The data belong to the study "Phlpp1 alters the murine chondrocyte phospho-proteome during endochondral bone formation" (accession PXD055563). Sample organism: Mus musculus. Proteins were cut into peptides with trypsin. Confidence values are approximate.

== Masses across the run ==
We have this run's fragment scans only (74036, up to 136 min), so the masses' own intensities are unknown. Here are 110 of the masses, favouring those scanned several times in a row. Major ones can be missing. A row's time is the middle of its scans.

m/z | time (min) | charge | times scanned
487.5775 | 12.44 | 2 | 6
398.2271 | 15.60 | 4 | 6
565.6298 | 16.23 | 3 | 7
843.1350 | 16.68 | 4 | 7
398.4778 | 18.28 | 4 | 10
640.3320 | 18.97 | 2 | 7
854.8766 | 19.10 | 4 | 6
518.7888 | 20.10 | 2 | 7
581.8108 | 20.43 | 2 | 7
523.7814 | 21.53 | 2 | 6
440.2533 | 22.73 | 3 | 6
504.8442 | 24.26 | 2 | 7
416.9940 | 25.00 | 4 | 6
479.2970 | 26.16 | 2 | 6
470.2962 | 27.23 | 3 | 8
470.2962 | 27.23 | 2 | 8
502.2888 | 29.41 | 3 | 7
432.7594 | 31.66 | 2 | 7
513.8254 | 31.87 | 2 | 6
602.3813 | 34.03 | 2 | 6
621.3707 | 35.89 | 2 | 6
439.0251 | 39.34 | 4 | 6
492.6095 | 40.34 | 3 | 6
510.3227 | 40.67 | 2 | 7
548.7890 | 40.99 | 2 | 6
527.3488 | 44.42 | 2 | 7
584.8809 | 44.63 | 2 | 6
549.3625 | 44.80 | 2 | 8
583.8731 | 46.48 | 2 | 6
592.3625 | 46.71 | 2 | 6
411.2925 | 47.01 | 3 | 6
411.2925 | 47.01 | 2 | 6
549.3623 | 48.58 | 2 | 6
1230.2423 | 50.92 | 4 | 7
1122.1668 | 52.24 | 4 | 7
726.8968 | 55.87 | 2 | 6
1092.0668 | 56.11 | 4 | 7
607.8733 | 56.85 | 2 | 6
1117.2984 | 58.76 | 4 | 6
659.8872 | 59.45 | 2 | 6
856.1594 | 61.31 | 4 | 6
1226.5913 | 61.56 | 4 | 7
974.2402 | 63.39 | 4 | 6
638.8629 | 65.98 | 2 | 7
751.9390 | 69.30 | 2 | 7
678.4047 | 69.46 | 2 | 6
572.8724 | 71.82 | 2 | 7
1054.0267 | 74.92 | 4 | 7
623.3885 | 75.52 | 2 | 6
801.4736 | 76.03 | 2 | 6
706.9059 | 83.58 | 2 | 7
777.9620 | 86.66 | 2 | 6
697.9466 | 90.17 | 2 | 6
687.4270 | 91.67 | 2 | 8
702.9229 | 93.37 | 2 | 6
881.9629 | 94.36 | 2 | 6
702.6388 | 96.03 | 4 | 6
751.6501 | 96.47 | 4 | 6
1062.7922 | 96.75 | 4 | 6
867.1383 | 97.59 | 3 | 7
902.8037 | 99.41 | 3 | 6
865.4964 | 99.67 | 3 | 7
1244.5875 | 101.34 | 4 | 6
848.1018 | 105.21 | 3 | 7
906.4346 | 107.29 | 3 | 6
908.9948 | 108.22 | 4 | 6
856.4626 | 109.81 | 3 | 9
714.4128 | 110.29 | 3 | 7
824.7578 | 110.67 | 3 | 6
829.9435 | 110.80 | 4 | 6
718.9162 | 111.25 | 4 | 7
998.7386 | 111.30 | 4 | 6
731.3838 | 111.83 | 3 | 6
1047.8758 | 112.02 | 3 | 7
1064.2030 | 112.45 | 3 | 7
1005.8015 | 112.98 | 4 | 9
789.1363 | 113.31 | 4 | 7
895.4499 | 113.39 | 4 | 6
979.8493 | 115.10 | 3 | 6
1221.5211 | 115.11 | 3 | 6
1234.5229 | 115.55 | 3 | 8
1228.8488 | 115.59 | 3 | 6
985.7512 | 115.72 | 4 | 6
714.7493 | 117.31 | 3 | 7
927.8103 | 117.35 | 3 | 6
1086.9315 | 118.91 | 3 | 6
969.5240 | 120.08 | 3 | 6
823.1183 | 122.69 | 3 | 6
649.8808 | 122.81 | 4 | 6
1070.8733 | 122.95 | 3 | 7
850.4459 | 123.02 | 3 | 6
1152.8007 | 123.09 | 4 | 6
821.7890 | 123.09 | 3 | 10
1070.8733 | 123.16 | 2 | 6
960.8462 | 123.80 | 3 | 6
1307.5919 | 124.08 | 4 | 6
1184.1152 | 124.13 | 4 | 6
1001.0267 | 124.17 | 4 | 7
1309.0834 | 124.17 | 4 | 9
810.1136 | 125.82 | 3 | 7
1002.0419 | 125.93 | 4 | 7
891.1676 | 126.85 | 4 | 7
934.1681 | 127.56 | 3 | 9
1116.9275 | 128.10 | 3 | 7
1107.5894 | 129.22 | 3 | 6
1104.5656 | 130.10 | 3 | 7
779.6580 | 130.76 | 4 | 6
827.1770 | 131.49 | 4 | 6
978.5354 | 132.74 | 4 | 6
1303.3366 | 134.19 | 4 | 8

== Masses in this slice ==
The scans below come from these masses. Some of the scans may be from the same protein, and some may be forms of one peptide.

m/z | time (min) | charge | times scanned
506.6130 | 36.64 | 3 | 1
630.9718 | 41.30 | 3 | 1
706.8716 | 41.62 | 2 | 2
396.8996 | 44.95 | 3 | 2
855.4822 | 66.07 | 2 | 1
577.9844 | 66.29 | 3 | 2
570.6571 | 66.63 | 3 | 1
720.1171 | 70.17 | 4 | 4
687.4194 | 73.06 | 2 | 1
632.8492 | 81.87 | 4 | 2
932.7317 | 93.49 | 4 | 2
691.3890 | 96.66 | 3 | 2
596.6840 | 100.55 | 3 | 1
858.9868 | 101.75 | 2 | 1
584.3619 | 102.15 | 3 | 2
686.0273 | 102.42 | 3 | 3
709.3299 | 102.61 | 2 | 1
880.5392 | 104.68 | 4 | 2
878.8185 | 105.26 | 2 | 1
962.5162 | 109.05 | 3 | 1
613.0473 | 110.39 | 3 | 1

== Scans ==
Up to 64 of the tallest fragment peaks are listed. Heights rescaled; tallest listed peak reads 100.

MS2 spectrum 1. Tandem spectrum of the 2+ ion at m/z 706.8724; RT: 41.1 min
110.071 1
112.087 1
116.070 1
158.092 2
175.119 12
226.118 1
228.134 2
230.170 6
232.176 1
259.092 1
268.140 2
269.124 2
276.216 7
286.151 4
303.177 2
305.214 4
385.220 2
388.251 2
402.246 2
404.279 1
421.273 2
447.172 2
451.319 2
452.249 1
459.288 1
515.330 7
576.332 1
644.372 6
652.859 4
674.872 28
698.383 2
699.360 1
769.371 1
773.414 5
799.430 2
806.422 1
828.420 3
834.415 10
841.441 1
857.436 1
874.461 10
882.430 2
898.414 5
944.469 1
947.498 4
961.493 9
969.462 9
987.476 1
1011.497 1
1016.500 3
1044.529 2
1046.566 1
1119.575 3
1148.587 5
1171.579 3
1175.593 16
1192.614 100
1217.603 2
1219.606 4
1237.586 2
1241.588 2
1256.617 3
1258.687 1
Annotation: [(175.119, "y1 +R"), (303.177, "y2 +Q"), (402.246, "y3 +V"), (515.330, "y4 +I"), (644.372, "y5 +E"), (773.414, "y6 +E"), (874.461, "y7 +T"), (961.493, "y8 +S"), (452.249, "b1 +(+304.21)-M(+15.99)"), (769.371, "b4 +STE"), (898.414, "b5 +E"), (1011.497, "b6 +I"), (158.092, "y1-NH3"), (286.151, "y2-NH3"), (385.220, "y3-NH3"), (857.436, "y7-NH3"), (944.469, "y8-NH3"), (576.332, "b3-CH4SO"), (834.415, "b5-CH4SO"), (947.498, "b6-CH4SO"), (1046.566, "b7-CH4SO"), (674.872, "precursor-CH4SO++"), (447.172, "int STEE"), (112.087, "immonium R-NH3"), (305.214, "intact tag")]
Assignment: (+304.21)-M(+15.99)STEEIVQR (0.99)

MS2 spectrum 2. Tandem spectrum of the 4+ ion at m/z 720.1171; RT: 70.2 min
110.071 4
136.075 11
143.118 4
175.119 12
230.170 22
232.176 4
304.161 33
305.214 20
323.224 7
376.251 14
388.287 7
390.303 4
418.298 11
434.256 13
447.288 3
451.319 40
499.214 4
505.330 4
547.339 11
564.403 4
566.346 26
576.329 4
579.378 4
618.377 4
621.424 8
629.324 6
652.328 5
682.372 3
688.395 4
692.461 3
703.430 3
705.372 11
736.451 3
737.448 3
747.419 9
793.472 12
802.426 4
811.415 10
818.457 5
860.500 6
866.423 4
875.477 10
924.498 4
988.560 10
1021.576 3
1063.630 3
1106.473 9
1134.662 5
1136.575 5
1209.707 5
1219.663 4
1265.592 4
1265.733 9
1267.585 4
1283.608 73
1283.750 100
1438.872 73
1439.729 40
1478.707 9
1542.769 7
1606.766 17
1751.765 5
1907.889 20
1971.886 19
Annotation: [(451.319, "y1 +K(+304.21)"), (566.346, "y2 +D"), (736.451, "y4 +GL"), (793.472, "y5 +G"), (1021.576, "y7 +DI"), (376.251, "b1 +(+304.21)-A"), (652.328, "b3 +M(+15.99)E"), (866.423, "b5 +VD"), (1478.707, "b10"), (1606.766, "b11 +Q"), (1971.886, "b14 +YSD"), (802.426, "b5-CH4SO"), (1542.769, "b11-CH4SO"), (1907.889, "b14-CH4SO"), (136.075, "immonium Y"), (305.214, "intact tag")]
Assignment: (+304.21)-AM(+15.99)EVDERPTEQYSDIGGLDK(+304.21) (0.99)

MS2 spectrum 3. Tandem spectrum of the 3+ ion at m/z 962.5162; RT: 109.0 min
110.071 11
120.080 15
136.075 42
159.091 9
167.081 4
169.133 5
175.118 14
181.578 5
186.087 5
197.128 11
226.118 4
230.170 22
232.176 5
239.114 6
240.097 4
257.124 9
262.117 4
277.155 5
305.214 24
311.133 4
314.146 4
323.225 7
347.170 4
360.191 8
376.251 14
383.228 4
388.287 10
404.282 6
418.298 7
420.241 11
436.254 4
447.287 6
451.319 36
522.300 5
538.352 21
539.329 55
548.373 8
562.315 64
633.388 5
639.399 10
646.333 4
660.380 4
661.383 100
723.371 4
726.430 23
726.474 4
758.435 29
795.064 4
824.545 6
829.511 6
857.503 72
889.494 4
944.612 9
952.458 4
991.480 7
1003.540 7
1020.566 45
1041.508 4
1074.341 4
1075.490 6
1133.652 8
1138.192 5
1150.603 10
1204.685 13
Annotation: [(451.319, "y1 +K(+304.21)"), (538.352, "y2 +S"), (639.399, "y3 +T"), (726.430, "y4 +S"), (889.494, "y5 +Y"), (1003.540, "y6 +N"), (1150.603, "y7 +F"), (376.251, "b1 +(+304.21)-A"), (447.287, "b2 +A"), (562.315, "b3 +D"), (661.383, "b4 +V"), (758.435, "b5 +P"), (857.503, "b6 +V"), (1020.566, "b7 +Y"), (1133.652, "b8 +I"), (1204.685, "b9 +A"), (633.388, "a4"), (829.511, "a6"), (169.133, "int VP-CO"), (186.087, "int GQ"), (197.128, "int VP"), (257.124, "int QQ"), (262.117, "int FN"), (277.155, "int YI"), (314.146, "int GQQ"), (347.170, "int QAF"), (360.191, "int PVY"), (120.080, "immonium F"), (136.075, "immonium Y"), (305.214, "intact tag")]
Assignment: (+304.21)-AADVPVYIAGQQAFFNYSTSK(+304.21) (0.99)

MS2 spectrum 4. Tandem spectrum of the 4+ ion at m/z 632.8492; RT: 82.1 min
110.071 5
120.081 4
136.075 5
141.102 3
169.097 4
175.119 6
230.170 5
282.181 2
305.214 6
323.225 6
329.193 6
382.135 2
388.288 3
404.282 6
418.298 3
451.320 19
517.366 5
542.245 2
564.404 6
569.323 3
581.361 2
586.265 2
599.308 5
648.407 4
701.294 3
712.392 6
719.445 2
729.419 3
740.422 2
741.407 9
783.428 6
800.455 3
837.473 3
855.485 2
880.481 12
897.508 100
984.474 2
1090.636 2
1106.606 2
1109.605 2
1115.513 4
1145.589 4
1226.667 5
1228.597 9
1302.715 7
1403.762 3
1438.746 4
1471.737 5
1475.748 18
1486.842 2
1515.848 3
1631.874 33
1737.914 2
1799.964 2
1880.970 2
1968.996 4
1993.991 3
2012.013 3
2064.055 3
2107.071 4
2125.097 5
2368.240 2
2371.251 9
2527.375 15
Annotation: [(175.119, "y1 +R"), (329.193, "y3 +PG"), (729.419, "y6 +LMR"), (800.455, "y7 +A"), (897.508, "y8 +P"), (1226.667, "y11 +TLD"), (1438.746, "y13 +PD"), (1880.970, "y17"), (2012.013, "y18 +M"), (2125.097, "y19 +L"), (404.282, "b1 +(+304.21)-V"), (517.366, "b2 +L"), (648.407, "b3 +M"), (719.445, "b4 +A"), (1090.636, "b7 +TNR"), (1302.715, "b9 +PD"), (1403.762, "b10 +T"), (1631.874, "b12 +LD"), (1799.964, "b14 +PA"), (599.308, "y5-NH3"), (712.392, "y6-NH3"), (783.428, "y7-NH3"), (880.481, "y8-NH3"), (1993.991, "y18-H2O"), (2107.071, "y19-H2O"), (141.102, "int PA-CO"), (169.097, "int PA"), (282.181, "int PAL"), (542.245, "int PDTLD"), (569.323, "int PALMR"), (305.214, "intact tag")]
Assignment: (+304.21)-VLMATNRPDTLDPALMRPGR (0.99)

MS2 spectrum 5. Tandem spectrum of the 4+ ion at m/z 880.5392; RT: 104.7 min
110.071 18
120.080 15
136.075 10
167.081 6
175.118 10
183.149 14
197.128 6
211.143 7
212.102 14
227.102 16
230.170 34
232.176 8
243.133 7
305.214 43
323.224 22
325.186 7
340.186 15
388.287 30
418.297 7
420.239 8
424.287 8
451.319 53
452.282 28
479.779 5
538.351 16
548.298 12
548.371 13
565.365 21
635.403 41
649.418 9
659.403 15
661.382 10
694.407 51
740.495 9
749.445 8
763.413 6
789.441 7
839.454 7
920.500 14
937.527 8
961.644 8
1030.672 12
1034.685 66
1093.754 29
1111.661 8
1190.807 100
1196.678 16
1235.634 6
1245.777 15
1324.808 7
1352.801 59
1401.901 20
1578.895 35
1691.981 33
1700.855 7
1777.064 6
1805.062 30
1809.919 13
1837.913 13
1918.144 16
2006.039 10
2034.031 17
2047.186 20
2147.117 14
Annotation: [(451.319, "y1 +K(+304.21)"), (1093.754, "y4 +PLK(+304.21)"), (1190.807, "y5 +P"), (1401.901, "y7 +PN"), (452.282, "b1 +(+304.21)-F"), (565.365, "b2 +L"), (694.407, "b3 +E"), (920.500, "b5 +PE"), (1352.801, "b6 +K(+304.21)"), (1578.895, "b8 +PE"), (1691.981, "b9 +L"), (1805.062, "b10 +I"), (1918.144, "b11 +L"), (2047.186, "b12 +E"), (424.287, "a1"), (1324.808, "a6"), (1777.064, "a10"), (183.149, "int PL-CO"), (211.143, "int PL"), (212.102, "int PN"), (227.102, "int EP"), (243.133, "int LE"), (340.186, "int LEP"), (659.403, "int PEK(+304.21)"), (740.495, "int PPLK(+304.21)"), (120.080, "immonium F"), (305.214, "intact tag")]
Assignment: (+304.21)-FLEPEK(+304.21)PELILEAPNPPLK(+304.21)K(+304.21) (0.99)

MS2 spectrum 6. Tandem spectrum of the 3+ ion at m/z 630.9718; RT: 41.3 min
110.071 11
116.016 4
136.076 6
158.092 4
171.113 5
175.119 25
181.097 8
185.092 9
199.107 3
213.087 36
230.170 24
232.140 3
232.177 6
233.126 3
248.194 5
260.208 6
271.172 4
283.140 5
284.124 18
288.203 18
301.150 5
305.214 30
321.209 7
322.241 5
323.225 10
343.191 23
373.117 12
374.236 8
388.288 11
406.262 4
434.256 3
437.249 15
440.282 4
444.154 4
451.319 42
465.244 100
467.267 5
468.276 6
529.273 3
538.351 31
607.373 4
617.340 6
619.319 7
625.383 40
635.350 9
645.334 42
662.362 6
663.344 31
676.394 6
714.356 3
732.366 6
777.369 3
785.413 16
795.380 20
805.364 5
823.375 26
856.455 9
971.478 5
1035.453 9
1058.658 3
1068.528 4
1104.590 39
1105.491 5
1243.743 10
Annotation: [(451.319, "y1 +K(+304.21)"), (538.351, "y2 +S"), (625.383, "y3 +S"), (785.413, "y4 +C(+57.02)"), (856.455, "y5 +A"), (971.478, "y6 +D"), (1068.528, "y7 +P"), (465.244, "b1 +(+304.21)-C(+57.02)"), (663.344, "b3 +PT"), (823.375, "b4 +C(+57.02)"), (1035.453, "b6 +PD"), (607.373, "y3-H2O"), (645.334, "b3-H2O"), (805.364, "b4-H2O"), (437.249, "a1"), (635.350, "a3"), (795.380, "a4"), (171.113, "int PT-CO"), (181.097, "int PT-H2O"), (185.092, "int PD-CO"), (199.107, "int PT"), (213.087, "int PD"), (284.124, "int PDA"), (373.117, "int C(+57.02)PD"), (444.154, "int C(+57.02)PDA"), (305.214, "intact tag")]
Assignment: (+304.21)-C(+57.02)PTC(+57.02)PDAC(+57.02)SSK(+304.21) (0.99)

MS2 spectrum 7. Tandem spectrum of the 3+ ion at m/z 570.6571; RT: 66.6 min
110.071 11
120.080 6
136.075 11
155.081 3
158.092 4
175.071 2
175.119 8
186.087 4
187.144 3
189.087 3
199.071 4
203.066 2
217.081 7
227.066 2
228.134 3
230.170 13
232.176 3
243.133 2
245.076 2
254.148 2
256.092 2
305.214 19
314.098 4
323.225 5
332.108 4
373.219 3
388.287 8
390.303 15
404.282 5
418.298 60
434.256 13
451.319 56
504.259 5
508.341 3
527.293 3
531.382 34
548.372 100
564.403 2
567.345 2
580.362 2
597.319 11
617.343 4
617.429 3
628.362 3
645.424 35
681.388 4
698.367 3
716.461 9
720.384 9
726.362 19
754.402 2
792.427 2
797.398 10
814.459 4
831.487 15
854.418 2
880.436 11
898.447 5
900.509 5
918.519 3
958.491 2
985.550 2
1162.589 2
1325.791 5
Annotation: [(451.319, "y1 +K(+304.21)"), (548.372, "y2 +P"), (418.298, "b1 +(+304.21)-I"), (531.382, "b2 +I"), (645.424, "b3 +N"), (716.461, "b4 +A"), (831.487, "b5 +D"), (918.519, "b6 +S"), (1162.589, "b8 +ED"), (814.459, "b5-NH3"), (900.509, "b6-H2O"), (390.303, "a1"), (617.429, "a3"), (158.092, "int NA-CO"), (175.071, "int DS-CO"), (186.087, "int NA"), (189.087, "int SE-CO"), (199.071, "int SE-H2O"), (203.066, "int DS"), (217.081, "int SE"), (227.066, "int ED-H2O"), (228.134, "int IN"), (245.076, "int ED"), (314.098, "int DSE-H2O"), (332.108, "int DSE"), (305.214, "intact tag")]
Assignment: (+304.21)-IINADSEDPK(+304.21) (0.99)

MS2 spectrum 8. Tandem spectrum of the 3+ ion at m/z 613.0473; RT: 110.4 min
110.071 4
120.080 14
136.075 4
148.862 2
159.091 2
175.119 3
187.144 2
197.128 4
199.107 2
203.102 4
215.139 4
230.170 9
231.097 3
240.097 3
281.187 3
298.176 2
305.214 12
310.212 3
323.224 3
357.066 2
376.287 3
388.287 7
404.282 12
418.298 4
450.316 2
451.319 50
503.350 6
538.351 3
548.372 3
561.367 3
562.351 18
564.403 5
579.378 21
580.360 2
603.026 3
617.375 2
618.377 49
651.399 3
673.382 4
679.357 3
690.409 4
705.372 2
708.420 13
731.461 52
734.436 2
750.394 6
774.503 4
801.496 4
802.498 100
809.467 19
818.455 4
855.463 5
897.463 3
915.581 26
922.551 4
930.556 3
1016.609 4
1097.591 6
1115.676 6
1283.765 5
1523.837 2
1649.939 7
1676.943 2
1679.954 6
Annotation: [(451.319, "y1 +K(+304.21)"), (579.378, "y2 +Q"), (708.420, "y3 +E"), (809.467, "y4 +T"), (922.551, "y5 +L"), (404.282, "b1 +(+304.21)-V"), (503.350, "b2 +V"), (618.377, "b3 +D"), (731.461, "b4 +L"), (802.498, "b5 +A"), (915.581, "b6 +L"), (561.367, "y2-H2O"), (562.351, "y2-NH3"), (690.409, "y3-H2O"), (376.287, "a1"), (774.503, "a5"), (187.144, "int LT-CO"), (197.128, "int LT-H2O"), (203.102, "int TE-CO"), (215.139, "int LT"), (231.097, "int TE"), (305.214, "intact tag")]
Assignment: (+304.21)-VVDLALLTEQK(+304.21) (0.99)

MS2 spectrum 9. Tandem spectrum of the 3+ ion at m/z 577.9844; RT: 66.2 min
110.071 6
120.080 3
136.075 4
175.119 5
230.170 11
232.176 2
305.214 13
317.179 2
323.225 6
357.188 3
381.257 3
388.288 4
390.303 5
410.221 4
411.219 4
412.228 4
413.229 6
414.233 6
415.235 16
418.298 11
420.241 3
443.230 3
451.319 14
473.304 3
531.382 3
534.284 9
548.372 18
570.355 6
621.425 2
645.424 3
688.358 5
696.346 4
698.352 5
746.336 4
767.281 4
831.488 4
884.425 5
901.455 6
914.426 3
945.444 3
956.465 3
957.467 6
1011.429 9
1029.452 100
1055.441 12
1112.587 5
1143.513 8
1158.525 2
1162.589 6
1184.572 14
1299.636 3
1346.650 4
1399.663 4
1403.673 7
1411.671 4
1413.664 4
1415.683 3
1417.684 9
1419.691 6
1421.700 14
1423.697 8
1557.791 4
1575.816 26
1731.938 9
Against scan 7, the neutral mass is about 21.98 Da heavier. Recurring here: scan 7's b1, b2, b3, b5, y1 and y2. Moved by the same mass: that scan's b8 to 1184.572.
Annotation: [(451.319, "y1 +K(+304.21)"), (548.372, "y2 +P"), (901.455, "y5 +SE(+21.98)D"), (418.298, "b1 +(+304.21)-I"), (531.382, "b2 +I"), (645.424, "b3 +N"), (831.488, "b5 +AD"), (1184.572, "b8 +SE(+21.98)D"), (884.425, "y5-NH3"), (390.303, "a1"), (1731.938, "precursor"), (305.214, "intact tag")]
Assignment: (+304.21)-IINADSEDPK(+304.21) with a sodium ion in place of a proton (+21.982 Da) (unlocalised) (0.90)

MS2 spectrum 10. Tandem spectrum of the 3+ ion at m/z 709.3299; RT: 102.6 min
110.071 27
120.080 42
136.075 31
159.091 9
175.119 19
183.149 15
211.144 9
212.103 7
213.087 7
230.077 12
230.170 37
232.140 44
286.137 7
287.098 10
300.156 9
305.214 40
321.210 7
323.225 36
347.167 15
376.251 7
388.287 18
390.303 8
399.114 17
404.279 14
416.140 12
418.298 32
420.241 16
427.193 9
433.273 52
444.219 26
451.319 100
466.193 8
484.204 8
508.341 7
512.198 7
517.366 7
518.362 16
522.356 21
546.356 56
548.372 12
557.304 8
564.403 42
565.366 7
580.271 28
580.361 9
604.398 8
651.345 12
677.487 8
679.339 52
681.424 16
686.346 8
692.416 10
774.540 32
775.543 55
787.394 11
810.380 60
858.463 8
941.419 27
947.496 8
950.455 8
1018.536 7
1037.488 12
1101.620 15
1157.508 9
Annotation: [(175.119, "y1 +R"), (232.140, "y2 +G"), (347.167, "y3 +N(+0.98)"), (444.219, "y4 +P"), (557.304, "y5 +L"), (686.346, "y6 +E"), (787.394, "y7 +T"), (950.455, "y8 +Y"), (1037.488, "y9 +S"), (420.241, "b1 +(+304.21)-D"), (580.271, "b2 +C(+57.02)"), (679.339, "b3 +V"), (810.380, "b4 +M"), (941.419, "b5 +M"), (427.193, "y4-NH3"), (1157.508, "b7-H2O"), (651.345, "a3"), (120.080, "immonium F"), (136.075, "immonium Y"), (305.214, "intact tag")]
Assignment: (+304.21)-DC(+57.02)VMMFSYTELPN(+0.98)GR via the M+1 peak (0.90)

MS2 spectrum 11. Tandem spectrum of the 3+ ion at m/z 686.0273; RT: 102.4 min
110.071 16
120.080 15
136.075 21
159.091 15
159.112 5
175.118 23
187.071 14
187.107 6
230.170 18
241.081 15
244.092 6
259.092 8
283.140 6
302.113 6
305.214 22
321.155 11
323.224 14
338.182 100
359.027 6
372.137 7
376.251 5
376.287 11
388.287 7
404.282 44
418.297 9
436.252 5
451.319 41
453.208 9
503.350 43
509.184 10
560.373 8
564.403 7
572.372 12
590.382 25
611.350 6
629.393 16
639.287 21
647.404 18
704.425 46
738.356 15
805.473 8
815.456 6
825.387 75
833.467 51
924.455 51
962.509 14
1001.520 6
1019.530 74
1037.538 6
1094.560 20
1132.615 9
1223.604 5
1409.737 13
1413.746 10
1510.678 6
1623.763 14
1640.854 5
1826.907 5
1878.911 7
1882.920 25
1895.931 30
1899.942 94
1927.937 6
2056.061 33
Annotation: [(175.118, "y1 +R"), (338.182, "y2 +Y"), (453.208, "y3 +D"), (639.287, "y4 +W"), (738.356, "y5 +V"), (825.387, "y6 +S"), (924.455, "y7 +V"), (1037.538, "y8 +L"), (1094.560, "y9 +G"), (1223.604, "y10 +E"), (404.282, "b1 +(+304.21)-V"), (503.350, "b2 +V"), (590.382, "b3 +S"), (647.404, "b4 +G"), (704.425, "b5 +G"), (833.467, "b6 +E"), (962.509, "b7 +E"), (1019.530, "b8 +G"), (1132.615, "b9 +L"), (321.155, "y2-NH3"), (572.372, "b3-H2O"), (629.393, "b4-H2O"), (815.456, "b6-H2O"), (1001.520, "b8-H2O"), (376.287, "a1"), (805.473, "a6"), (2056.061, "precursor"), (159.112, "int VS-CO"), (187.071, "int GE"), (187.107, "int VS"), (241.081, "int EE-H2O"), (244.092, "int GGE"), (259.092, "int EE"), (302.113, "int WD"), (136.075, "immonium Y"), (159.091, "immonium W"), (305.214, "intact tag")]
Assignment: (+304.21)-VVSGGEEGLVSVWDYR (0.99)

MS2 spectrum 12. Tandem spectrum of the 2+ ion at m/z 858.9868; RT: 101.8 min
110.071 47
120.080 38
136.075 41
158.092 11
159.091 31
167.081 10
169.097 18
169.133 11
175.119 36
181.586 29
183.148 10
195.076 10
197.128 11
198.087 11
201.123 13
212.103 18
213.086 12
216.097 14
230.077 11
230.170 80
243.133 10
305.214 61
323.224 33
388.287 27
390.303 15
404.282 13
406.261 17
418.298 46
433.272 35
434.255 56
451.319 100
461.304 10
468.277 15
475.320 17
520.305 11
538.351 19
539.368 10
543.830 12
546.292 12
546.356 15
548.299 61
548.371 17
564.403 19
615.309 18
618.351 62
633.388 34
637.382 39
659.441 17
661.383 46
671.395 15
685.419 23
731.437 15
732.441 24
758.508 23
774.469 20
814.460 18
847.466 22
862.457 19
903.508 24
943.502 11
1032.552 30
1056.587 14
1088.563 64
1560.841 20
Annotation: [(451.319, "y1 +K(+304.21)"), (538.351, "y2 +S"), (685.419, "y3 +F"), (814.460, "y4 +E"), (943.502, "y5 +E"), (1056.587, "y6 +L"), (434.255, "b1 +(+304.21)-E"), (548.299, "b2 +N"), (661.383, "b3 +I"), (774.469, "b4 +L"), (903.508, "b5 +E"), (1032.552, "b6 +E"), (406.261, "a1"), (520.305, "a2"), (633.388, "a3"), (120.080, "immonium F"), (305.214, "intact tag")]
Assignment: (+304.21)-ENILEEFSK(+304.21) (0.99)
Probably mixed in: (+304.21)-QGQIDNQYQSLLELGEK(+304.21) (3+), giving b3 618.351, y3 637.382, b4 731.437, b7 1088.563

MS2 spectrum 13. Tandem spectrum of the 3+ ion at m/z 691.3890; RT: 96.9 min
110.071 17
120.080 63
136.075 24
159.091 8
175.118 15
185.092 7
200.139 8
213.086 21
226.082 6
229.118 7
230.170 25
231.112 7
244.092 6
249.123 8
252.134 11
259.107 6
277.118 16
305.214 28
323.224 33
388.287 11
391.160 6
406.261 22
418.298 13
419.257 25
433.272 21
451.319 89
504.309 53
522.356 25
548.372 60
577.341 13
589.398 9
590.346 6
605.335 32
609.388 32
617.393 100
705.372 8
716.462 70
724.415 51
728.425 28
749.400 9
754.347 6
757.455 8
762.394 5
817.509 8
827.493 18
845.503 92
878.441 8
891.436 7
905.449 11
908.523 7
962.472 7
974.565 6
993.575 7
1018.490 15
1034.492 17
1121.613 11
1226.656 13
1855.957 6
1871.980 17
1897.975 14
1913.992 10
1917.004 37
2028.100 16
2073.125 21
Annotation: [(451.319, "y1 +K(+304.21)"), (522.356, "y2 +A"), (609.388, "y3 +S"), (724.415, "y4 +D"), (419.257, "y5++ +I"), (433.272, "b1 +(+304.21)-Q"), (504.309, "b2 +A"), (617.393, "b3 +L"), (716.462, "b4 +V"), (845.503, "b5 +E"), (1121.613, "b7 +FE"), (827.493, "b5-H2O"), (974.565, "b6-H2O"), (589.398, "a3"), (817.509, "a5"), (226.082, "int EN-H2O"), (229.118, "int VE"), (244.092, "int EN"), (249.123, "int EF-CO"), (259.107, "int EF-H2O"), (277.118, "int EF"), (391.160, "int FEN"), (120.080, "immonium F"), (305.214, "intact tag")]
Assignment: (+304.21)-QALVEFENIDSAK(+304.21) (0.99)

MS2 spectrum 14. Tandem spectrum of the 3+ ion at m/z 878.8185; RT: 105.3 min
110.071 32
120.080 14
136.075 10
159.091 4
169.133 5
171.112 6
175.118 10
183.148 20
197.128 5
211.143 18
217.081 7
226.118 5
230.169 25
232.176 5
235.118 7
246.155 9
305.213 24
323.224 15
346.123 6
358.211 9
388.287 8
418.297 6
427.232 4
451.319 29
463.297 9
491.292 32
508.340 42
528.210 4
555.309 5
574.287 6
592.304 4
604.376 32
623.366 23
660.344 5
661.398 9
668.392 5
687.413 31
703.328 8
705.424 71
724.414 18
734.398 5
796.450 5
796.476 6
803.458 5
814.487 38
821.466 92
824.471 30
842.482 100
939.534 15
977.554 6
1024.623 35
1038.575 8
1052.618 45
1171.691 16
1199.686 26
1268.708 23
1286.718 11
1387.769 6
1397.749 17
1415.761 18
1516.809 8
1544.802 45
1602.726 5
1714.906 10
Annotation: [(451.319, "y1 +K(+304.21)"), (508.340, "y2 +G"), (623.366, "y3 +D"), (724.414, "y4 +T"), (821.466, "y5 +P"), (977.554, "y7 +GV"), (491.292, "b1 +(+304.21)-W"), (604.376, "b2 +I"), (705.424, "b3 +T"), (842.482, "b4 +H"), (939.534, "b5 +P"), (1052.618, "b6 +L"), (1199.686, "b7 +F"), (1286.718, "b8 +S"), (1415.761, "b9 +E"), (1544.802, "b10 +E"), (1714.906, "b12 +LG"), (803.458, "y5-H2O"), (687.413, "b3-H2O"), (824.471, "b4-H2O"), (1268.708, "b8-H2O"), (1397.749, "b9-H2O"), (463.297, "a1"), (814.487, "a4"), (1024.623, "a6"), (1171.691, "a7"), (1387.769, "a9"), (1516.809, "a10"), (169.133, "int VP-CO"), (171.112, "int LG"), (183.148, "int PL-CO"), (197.128, "int VP"), (211.143, "int PL"), (217.081, "int SE"), (235.118, "int HP"), (346.123, "int SEE"), (358.211, "int PLF"), (574.287, "int PLFSE"), (703.328, "int PLFSEE"), (110.071, "immonium H"), (120.080, "immonium F"), (159.091, "immonium W"), (305.213, "intact tag")]
Assignment: (+304.21)-WITHPLFSEELGVPTDGK(+304.21) (0.99)

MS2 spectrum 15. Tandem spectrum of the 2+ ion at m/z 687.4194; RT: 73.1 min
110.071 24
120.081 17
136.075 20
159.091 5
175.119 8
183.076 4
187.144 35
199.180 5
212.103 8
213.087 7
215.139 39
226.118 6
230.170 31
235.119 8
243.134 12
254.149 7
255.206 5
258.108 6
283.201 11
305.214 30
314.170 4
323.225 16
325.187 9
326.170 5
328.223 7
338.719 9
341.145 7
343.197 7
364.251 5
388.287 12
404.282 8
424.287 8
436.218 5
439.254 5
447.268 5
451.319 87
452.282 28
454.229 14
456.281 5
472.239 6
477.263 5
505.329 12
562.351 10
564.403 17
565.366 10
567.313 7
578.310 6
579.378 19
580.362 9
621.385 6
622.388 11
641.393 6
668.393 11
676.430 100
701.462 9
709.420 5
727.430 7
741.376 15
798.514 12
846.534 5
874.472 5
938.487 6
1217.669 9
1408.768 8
Annotation: [(451.319, "y1 +K(+304.21)"), (579.378, "y2 +Q"), (676.430, "y3 +P"), (846.534, "y5 +GL"), (215.139, "b2 +TL"), (328.223, "b3 +I"), (562.351, "y2-NH3"), (439.254, "b4-H2O"), (567.313, "b6-H2O"), (187.144, "a2"), (258.108, "int EAG"), (314.170, "int IEA"), (305.214, "intact tag")]
Assignment: TLIEAGLPQK(+304.21) (0.99)

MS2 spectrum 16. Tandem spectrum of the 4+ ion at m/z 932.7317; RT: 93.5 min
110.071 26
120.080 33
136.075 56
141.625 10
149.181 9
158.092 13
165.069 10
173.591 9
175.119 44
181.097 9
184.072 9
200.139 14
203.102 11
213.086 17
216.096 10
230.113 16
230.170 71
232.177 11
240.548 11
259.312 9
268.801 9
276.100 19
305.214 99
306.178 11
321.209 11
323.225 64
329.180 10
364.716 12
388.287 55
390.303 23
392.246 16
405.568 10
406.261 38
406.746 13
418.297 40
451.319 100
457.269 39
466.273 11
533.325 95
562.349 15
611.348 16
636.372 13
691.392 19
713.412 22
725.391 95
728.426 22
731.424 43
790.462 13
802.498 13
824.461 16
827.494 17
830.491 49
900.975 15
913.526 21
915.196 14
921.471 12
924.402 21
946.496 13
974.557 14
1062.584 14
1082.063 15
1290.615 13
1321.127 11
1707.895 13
Annotation: [(451.319, "y1 +K(+304.21)"), (611.348, "y2 +C(+57.02)"), (306.178, "y2++"), (725.391, "y4 +GG"), (824.461, "y5 +V"), (1082.063, "y14++"), (418.297, "b1 +(+304.21)-I"), (533.325, "b2 +D"), (731.424, "b4 +PT"), (830.491, "b5 +V"), (1062.584, "b7 +TM"), (921.471, "y6-H2O"), (713.412, "b4-H2O"), (913.526, "b6-H2O"), (390.303, "a1"), (802.498, "a5"), (691.392, "int EEK(+304.21)"), (790.462, "int VEEK(+304.21)"), (136.075, "immonium Y"), (305.214, "intact tag")]
Assignment: (+304.21)-IDPTVTMM(+15.99)QVEEK(+304.21)PDVTYSDVGGC(+57.02)K(+304.21) (0.80); or (+304.21)-IDPTVTM(+15.99)MQVEEK(+304.21)PDVTYSDVGGC(+57.02)K(+304.21) (0.05)

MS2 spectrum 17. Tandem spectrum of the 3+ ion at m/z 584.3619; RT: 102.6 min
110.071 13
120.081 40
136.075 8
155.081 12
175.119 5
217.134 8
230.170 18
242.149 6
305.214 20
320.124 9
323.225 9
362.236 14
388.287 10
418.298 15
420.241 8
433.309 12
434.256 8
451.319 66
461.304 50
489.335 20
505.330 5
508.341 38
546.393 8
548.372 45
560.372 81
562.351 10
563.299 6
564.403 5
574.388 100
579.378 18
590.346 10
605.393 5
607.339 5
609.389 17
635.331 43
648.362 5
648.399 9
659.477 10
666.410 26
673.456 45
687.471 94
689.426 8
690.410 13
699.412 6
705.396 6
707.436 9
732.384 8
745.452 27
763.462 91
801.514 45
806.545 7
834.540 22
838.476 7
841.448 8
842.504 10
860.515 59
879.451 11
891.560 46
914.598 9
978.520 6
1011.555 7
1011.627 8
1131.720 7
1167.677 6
Annotation: [(451.319, "y1 +K(+304.21)"), (508.341, "y2 +G"), (609.389, "y3 +T"), (666.410, "y4 +G"), (763.462, "y5 +P"), (860.515, "y6 +P"), (362.236, "b1 +(+304.21)-G"), (461.304, "b2 +V"), (574.388, "b3 +L"), (687.471, "b4 +L"), (834.540, "b5 +F"), (891.560, "b6 +G"), (648.399, "y4-H2O"), (745.452, "y5-H2O"), (842.504, "y6-H2O"), (433.309, "a2"), (546.393, "a3"), (659.477, "a4"), (806.545, "a5"), (155.081, "int GP"), (120.081, "immonium F"), (305.214, "intact tag")]
Assignment: (+304.21)-GVLLFGPPGTGK(+304.21) (0.99)

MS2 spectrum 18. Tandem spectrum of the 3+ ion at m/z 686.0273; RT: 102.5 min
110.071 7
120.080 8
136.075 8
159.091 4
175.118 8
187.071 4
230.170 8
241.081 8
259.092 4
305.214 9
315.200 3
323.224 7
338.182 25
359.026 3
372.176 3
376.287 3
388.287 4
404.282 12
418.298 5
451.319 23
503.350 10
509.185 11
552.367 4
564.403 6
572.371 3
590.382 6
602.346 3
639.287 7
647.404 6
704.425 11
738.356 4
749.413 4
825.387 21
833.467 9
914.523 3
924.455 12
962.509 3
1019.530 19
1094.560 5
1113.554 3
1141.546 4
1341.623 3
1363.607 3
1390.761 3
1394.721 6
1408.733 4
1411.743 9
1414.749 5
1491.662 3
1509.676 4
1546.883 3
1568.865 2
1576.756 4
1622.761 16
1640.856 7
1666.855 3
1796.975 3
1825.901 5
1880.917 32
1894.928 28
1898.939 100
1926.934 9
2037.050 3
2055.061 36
The same precursor as scan 11 and at about the same time. The peaks in common include that scan's b8, y1, y2, y4, y5, y6, y7 and y9.
Annotation: [(175.118, "y1 +R"), (338.182, "y2 +Y"), (639.287, "y4 +WD"), (738.356, "y5 +V"), (825.387, "y6 +S"), (924.455, "y7 +V"), (1094.560, "y9 +GL"), (404.282, "b1 +(+304.21)-V"), (503.350, "b2 +V"), (590.382, "b3 +S"), (647.404, "b4 +G"), (704.425, "b5 +G"), (833.467, "b6 +E"), (962.509, "b7 +E"), (1019.530, "b8 +G"), (572.371, "b3-H2O"), (376.287, "a1"), (136.075, "immonium Y"), (159.091, "immonium W"), (305.214, "intact tag")]
Assignment: (+304.21)-VVSGGEEGLVSVWDYR (0.99)

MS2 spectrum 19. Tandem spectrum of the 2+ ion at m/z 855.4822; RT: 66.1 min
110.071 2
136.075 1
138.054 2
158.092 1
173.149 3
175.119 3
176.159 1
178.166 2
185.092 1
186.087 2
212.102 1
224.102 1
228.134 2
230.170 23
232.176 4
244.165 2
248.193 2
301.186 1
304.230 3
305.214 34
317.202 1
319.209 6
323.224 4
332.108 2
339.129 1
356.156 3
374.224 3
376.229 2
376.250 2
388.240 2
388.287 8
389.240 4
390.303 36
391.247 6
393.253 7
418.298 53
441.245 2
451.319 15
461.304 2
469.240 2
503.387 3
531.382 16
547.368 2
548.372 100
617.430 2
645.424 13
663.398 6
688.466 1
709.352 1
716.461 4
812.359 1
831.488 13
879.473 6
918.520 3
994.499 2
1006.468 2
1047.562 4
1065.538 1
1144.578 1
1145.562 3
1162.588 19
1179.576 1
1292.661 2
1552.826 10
The same neutral mass as scan 7, at another charge. Shared peaks include that scan's b2, b3, b4, b5, b6, b8, y1 and y2.
Annotation: [(451.319, "y1 +K(+304.21)"), (548.372, "y2 +P"), (663.398, "y3 +D"), (879.473, "y5 +SE"), (994.499, "y6 +D"), (1065.538, "y7 +A"), (1179.576, "y8 +N"), (1292.661, "y9 +I"), (418.298, "b1 +(+304.21)-I"), (531.382, "b2 +I"), (645.424, "b3 +N"), (716.461, "b4 +A"), (831.488, "b5 +D"), (918.520, "b6 +S"), (1047.562, "b7 +E"), (1162.588, "b8 +D"), (1144.578, "b8-H2O"), (1145.562, "b8-NH3"), (390.303, "a1"), (503.387, "a2"), (617.430, "a3"), (688.466, "a4"), (158.092, "int NA-CO"), (186.087, "int NA"), (228.134, "int IN"), (332.108, "int DSE"), (305.214, "intact tag")]
Assignment: (+304.21)-IINADSEDPK(+304.21) (0.99)

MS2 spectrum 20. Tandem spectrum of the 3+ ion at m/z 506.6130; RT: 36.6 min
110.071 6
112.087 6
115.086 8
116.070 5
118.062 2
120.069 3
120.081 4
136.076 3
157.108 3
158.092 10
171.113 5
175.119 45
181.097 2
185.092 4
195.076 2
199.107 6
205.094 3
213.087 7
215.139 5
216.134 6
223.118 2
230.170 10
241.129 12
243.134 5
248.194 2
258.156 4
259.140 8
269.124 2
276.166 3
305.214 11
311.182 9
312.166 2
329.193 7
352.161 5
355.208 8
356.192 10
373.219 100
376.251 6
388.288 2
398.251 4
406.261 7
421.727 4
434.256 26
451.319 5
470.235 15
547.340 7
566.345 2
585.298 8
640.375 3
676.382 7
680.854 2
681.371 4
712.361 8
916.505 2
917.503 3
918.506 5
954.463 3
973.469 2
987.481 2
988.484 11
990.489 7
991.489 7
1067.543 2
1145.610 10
Annotation: [(175.119, "y1 +R"), (276.166, "y2 +T"), (373.219, "y3 +P"), (585.298, "y5 +PD"), (421.727, "y7++ +TR"), (434.256, "b1 +(+304.21)-E"), (547.340, "b2 +L"), (676.382, "b3 +E"), (1145.610, "b7"), (157.108, "y1-H2O"), (158.092, "y1-NH3"), (258.156, "y2-H2O"), (259.140, "y2-NH3"), (355.208, "y3-H2O"), (356.192, "y3-NH3"), (470.235, "y4-H2O"), (954.463, "y8-NH3"), (1067.543, "y9-NH3"), (916.505, "b5-NH3"), (406.261, "a1"), (171.113, "int PT-CO"), (181.097, "int PT-H2O"), (185.092, "int PD-CO"), (199.107, "int PT"), (213.087, "int PD"), (215.139, "int LE-CO"), (243.134, "int LE"), (112.087, "immonium R-NH3"), (305.214, "intact tag")]
Assignment: (+304.21)-ELETRPDPTR (0.99)

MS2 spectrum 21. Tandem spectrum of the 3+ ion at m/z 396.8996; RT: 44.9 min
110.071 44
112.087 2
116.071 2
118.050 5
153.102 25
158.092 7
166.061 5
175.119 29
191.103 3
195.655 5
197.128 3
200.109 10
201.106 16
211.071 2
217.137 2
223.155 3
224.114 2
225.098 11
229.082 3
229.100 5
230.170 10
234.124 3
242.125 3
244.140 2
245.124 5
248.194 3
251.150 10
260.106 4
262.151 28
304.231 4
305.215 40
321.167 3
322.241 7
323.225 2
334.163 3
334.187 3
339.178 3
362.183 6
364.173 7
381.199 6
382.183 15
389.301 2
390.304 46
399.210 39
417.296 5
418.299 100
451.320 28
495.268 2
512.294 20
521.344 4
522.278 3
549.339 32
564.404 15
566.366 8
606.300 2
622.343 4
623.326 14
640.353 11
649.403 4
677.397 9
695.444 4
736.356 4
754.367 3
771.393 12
Annotation: [(175.119, "y1 +R"), (262.151, "y2 +S"), (399.210, "y3 +H"), (200.109, "y3++"), (512.294, "y4 +I"), (640.353, "y5 +Q"), (771.393, "y6 +M"), (418.299, "b1 +(+304.21)-I"), (549.339, "b2 +M"), (677.397, "b3 +Q"), (158.092, "y1-NH3"), (244.140, "y2-H2O"), (245.124, "y2-NH3"), (381.199, "y3-H2O"), (382.183, "y3-NH3"), (191.103, "y3-H2O++"), (495.268, "y4-NH3"), (622.343, "y5-H2O"), (623.326, "y5-NH3"), (754.367, "y6-NH3"), (390.304, "a1"), (521.344, "a2"), (649.403, "a3"), (223.155, "int IH-CO"), (225.098, "int HS"), (251.150, "int IH"), (260.106, "int MQ"), (110.071, "immonium H"), (112.087, "immonium R-NH3"), (305.215, "intact tag")]
Assignment: (+304.21)-IMQIHSR (0.99)

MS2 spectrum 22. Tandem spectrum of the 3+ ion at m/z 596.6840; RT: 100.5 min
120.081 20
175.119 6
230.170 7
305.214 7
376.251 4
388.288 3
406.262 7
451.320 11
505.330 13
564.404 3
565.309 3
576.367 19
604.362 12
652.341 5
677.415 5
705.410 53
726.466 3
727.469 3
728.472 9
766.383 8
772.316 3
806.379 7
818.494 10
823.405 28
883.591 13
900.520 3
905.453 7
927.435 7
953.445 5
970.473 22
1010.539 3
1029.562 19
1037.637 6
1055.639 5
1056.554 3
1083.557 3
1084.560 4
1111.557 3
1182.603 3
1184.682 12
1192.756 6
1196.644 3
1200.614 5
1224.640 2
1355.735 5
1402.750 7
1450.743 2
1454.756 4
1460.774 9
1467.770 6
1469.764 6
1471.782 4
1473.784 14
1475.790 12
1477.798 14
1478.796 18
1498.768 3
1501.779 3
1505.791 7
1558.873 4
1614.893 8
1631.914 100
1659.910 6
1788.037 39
Annotation: [(451.320, "y1 +K(+304.21)"), (564.404, "y2 +L"), (1055.639, "y7"), (1184.682, "y8 +E"), (376.251, "b1 +(+304.21)-A"), (604.362, "b3 +LD"), (927.435, "b6 +EGD(+21.98)"), (1111.557, "b8 +IA"), (1224.640, "b9 +L"), (1037.637, "y7-H2O"), (576.367, "a3"), (1083.557, "a8"), (1196.644, "a9"), (1788.037, "precursor"), (305.214, "intact tag"), (1084.560, "a8 M+1")]
Assignment: (+304.21)-ALDEGDIALLK(+304.21) and a sodium ion in place of a proton (+21.982 Da), position not fixed by the fragments (0.40); or another sequence or form (0.60)

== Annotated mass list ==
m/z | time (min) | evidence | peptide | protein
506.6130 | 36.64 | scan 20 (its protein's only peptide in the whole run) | (+304.21)-ELETRPDPTR | Myd88 (rests on one peptide)
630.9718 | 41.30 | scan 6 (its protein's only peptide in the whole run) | (+304.21)-C(+57.02)PTC(+57.02)PDAC(+57.02)SSK(+304.21) | Itgb5 (rests on one peptide)
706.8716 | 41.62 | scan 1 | (+304.21)-M(+15.99)STEEIVQR | Psmc3
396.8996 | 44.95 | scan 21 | (+304.21)-IMQIHSR | Psmc3
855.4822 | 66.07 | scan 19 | (+304.21)-IINADSEDPK(+304.21) | Psmc2
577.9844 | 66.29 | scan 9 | (+304.21)-IINADSEDPK(+304.21) + a sodium ion in place of a proton (+21.982 Da) (site open) | Psmc2
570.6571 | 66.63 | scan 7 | (+304.21)-IINADSEDPK(+304.21) | Psmc2
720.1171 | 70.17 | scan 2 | (+304.21)-AM(+15.99)EVDERPTEQYSDIGGLDK(+304.21) | Psmc3
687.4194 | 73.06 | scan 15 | TLIEAGLPQK(+304.21) | Hnrnpr
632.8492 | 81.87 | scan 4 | (+304.21)-VLMATNRPDTLDPALMRPGR | Psmc2
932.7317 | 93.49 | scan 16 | (+304.21)-IDPTVTMM(+15.99)QVEEK(+304.21)PDVTYSDVGGC(+57.02)K(+304.21) (site uncertain) | Psmc2
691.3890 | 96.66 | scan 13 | (+304.21)-QALVEFENIDSAK(+304.21) | Hnrnpll
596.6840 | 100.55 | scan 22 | (+304.21)-ALDEGDIALLK(+304.21) + a sodium ion in place of a proton (+21.982 Da) (site open) (only a guess) | Psmc2, if the peptide is right
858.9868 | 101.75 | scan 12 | (+304.21)-ENILEEFSK(+304.21) | Hnrnpr
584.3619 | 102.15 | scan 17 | (+304.21)-GVLLFGPPGTGK(+304.21) | Psmc2
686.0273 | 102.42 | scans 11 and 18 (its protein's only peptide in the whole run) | (+304.21)-VVSGGEEGLVSVWDYR | Fbxw8 (rests on one peptide)
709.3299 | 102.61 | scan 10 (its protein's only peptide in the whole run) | (+304.21)-DC(+57.02)VMMFSYTELPN(+0.98)GR via the M+1 peak | Itgb5 (rests on one peptide)
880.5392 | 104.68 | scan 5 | (+304.21)-FLEPEK(+304.21)PELILEAPNPPLK(+304.21)K(+304.21) | Pus10
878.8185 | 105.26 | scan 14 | (+304.21)-WITHPLFSEELGVPTDGK(+304.21) | Pus10
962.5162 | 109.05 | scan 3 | (+304.21)-AADVPVYIAGQQAFFNYSTSK(+304.21) | Hnrnpll
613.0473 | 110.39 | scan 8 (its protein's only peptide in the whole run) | (+304.21)-VVDLALLTEQK(+304.21) | Fam193a (rests on one peptide)

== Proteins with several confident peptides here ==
- Scans 1, 2 and 21: 3 peptides of 26S proteasome regulatory subunit 6A (Psmc3, O88685). These scans cover residues 39-47, 177-196 and 368-374 of its 442 residues.
- Scans 3 and 13: 2 peptides of Heterogeneous nuclear ribonucleoprotein L-like (Hnrnpll, Q921F4). These scans cover residues 162-174 and 180-200 of its 591 residues.
- Scans 4, 7, 9, 16, 17 and 19: 4 peptides of 26S proteasome regulatory subunit 7 (Psmc2, P46471). These scans cover residues 101-110, 157-181, 211-222 and 317-336 of its 433 residues. Scan 22 may belong here too.
- Scans 5 and 14: 2 peptides of tRNA pseudouridine synthase Pus10 (Pus10, Q9D3U0). These scans cover residues 51-70 and 186-203 of its 527 residues.
- Scans 6 and 10: 2 peptides of Integrin beta-5 (Itgb5, O70309). These scans cover residues 628-638 and 689-703 of its 798 residues.
- Scans 12 and 15: 2 peptides of Heterogeneous nuclear ribonucleoprotein Q (Hnrnpr, Q8VHM5). These scans cover residues 32-41 and 260-268 of its 632 residues.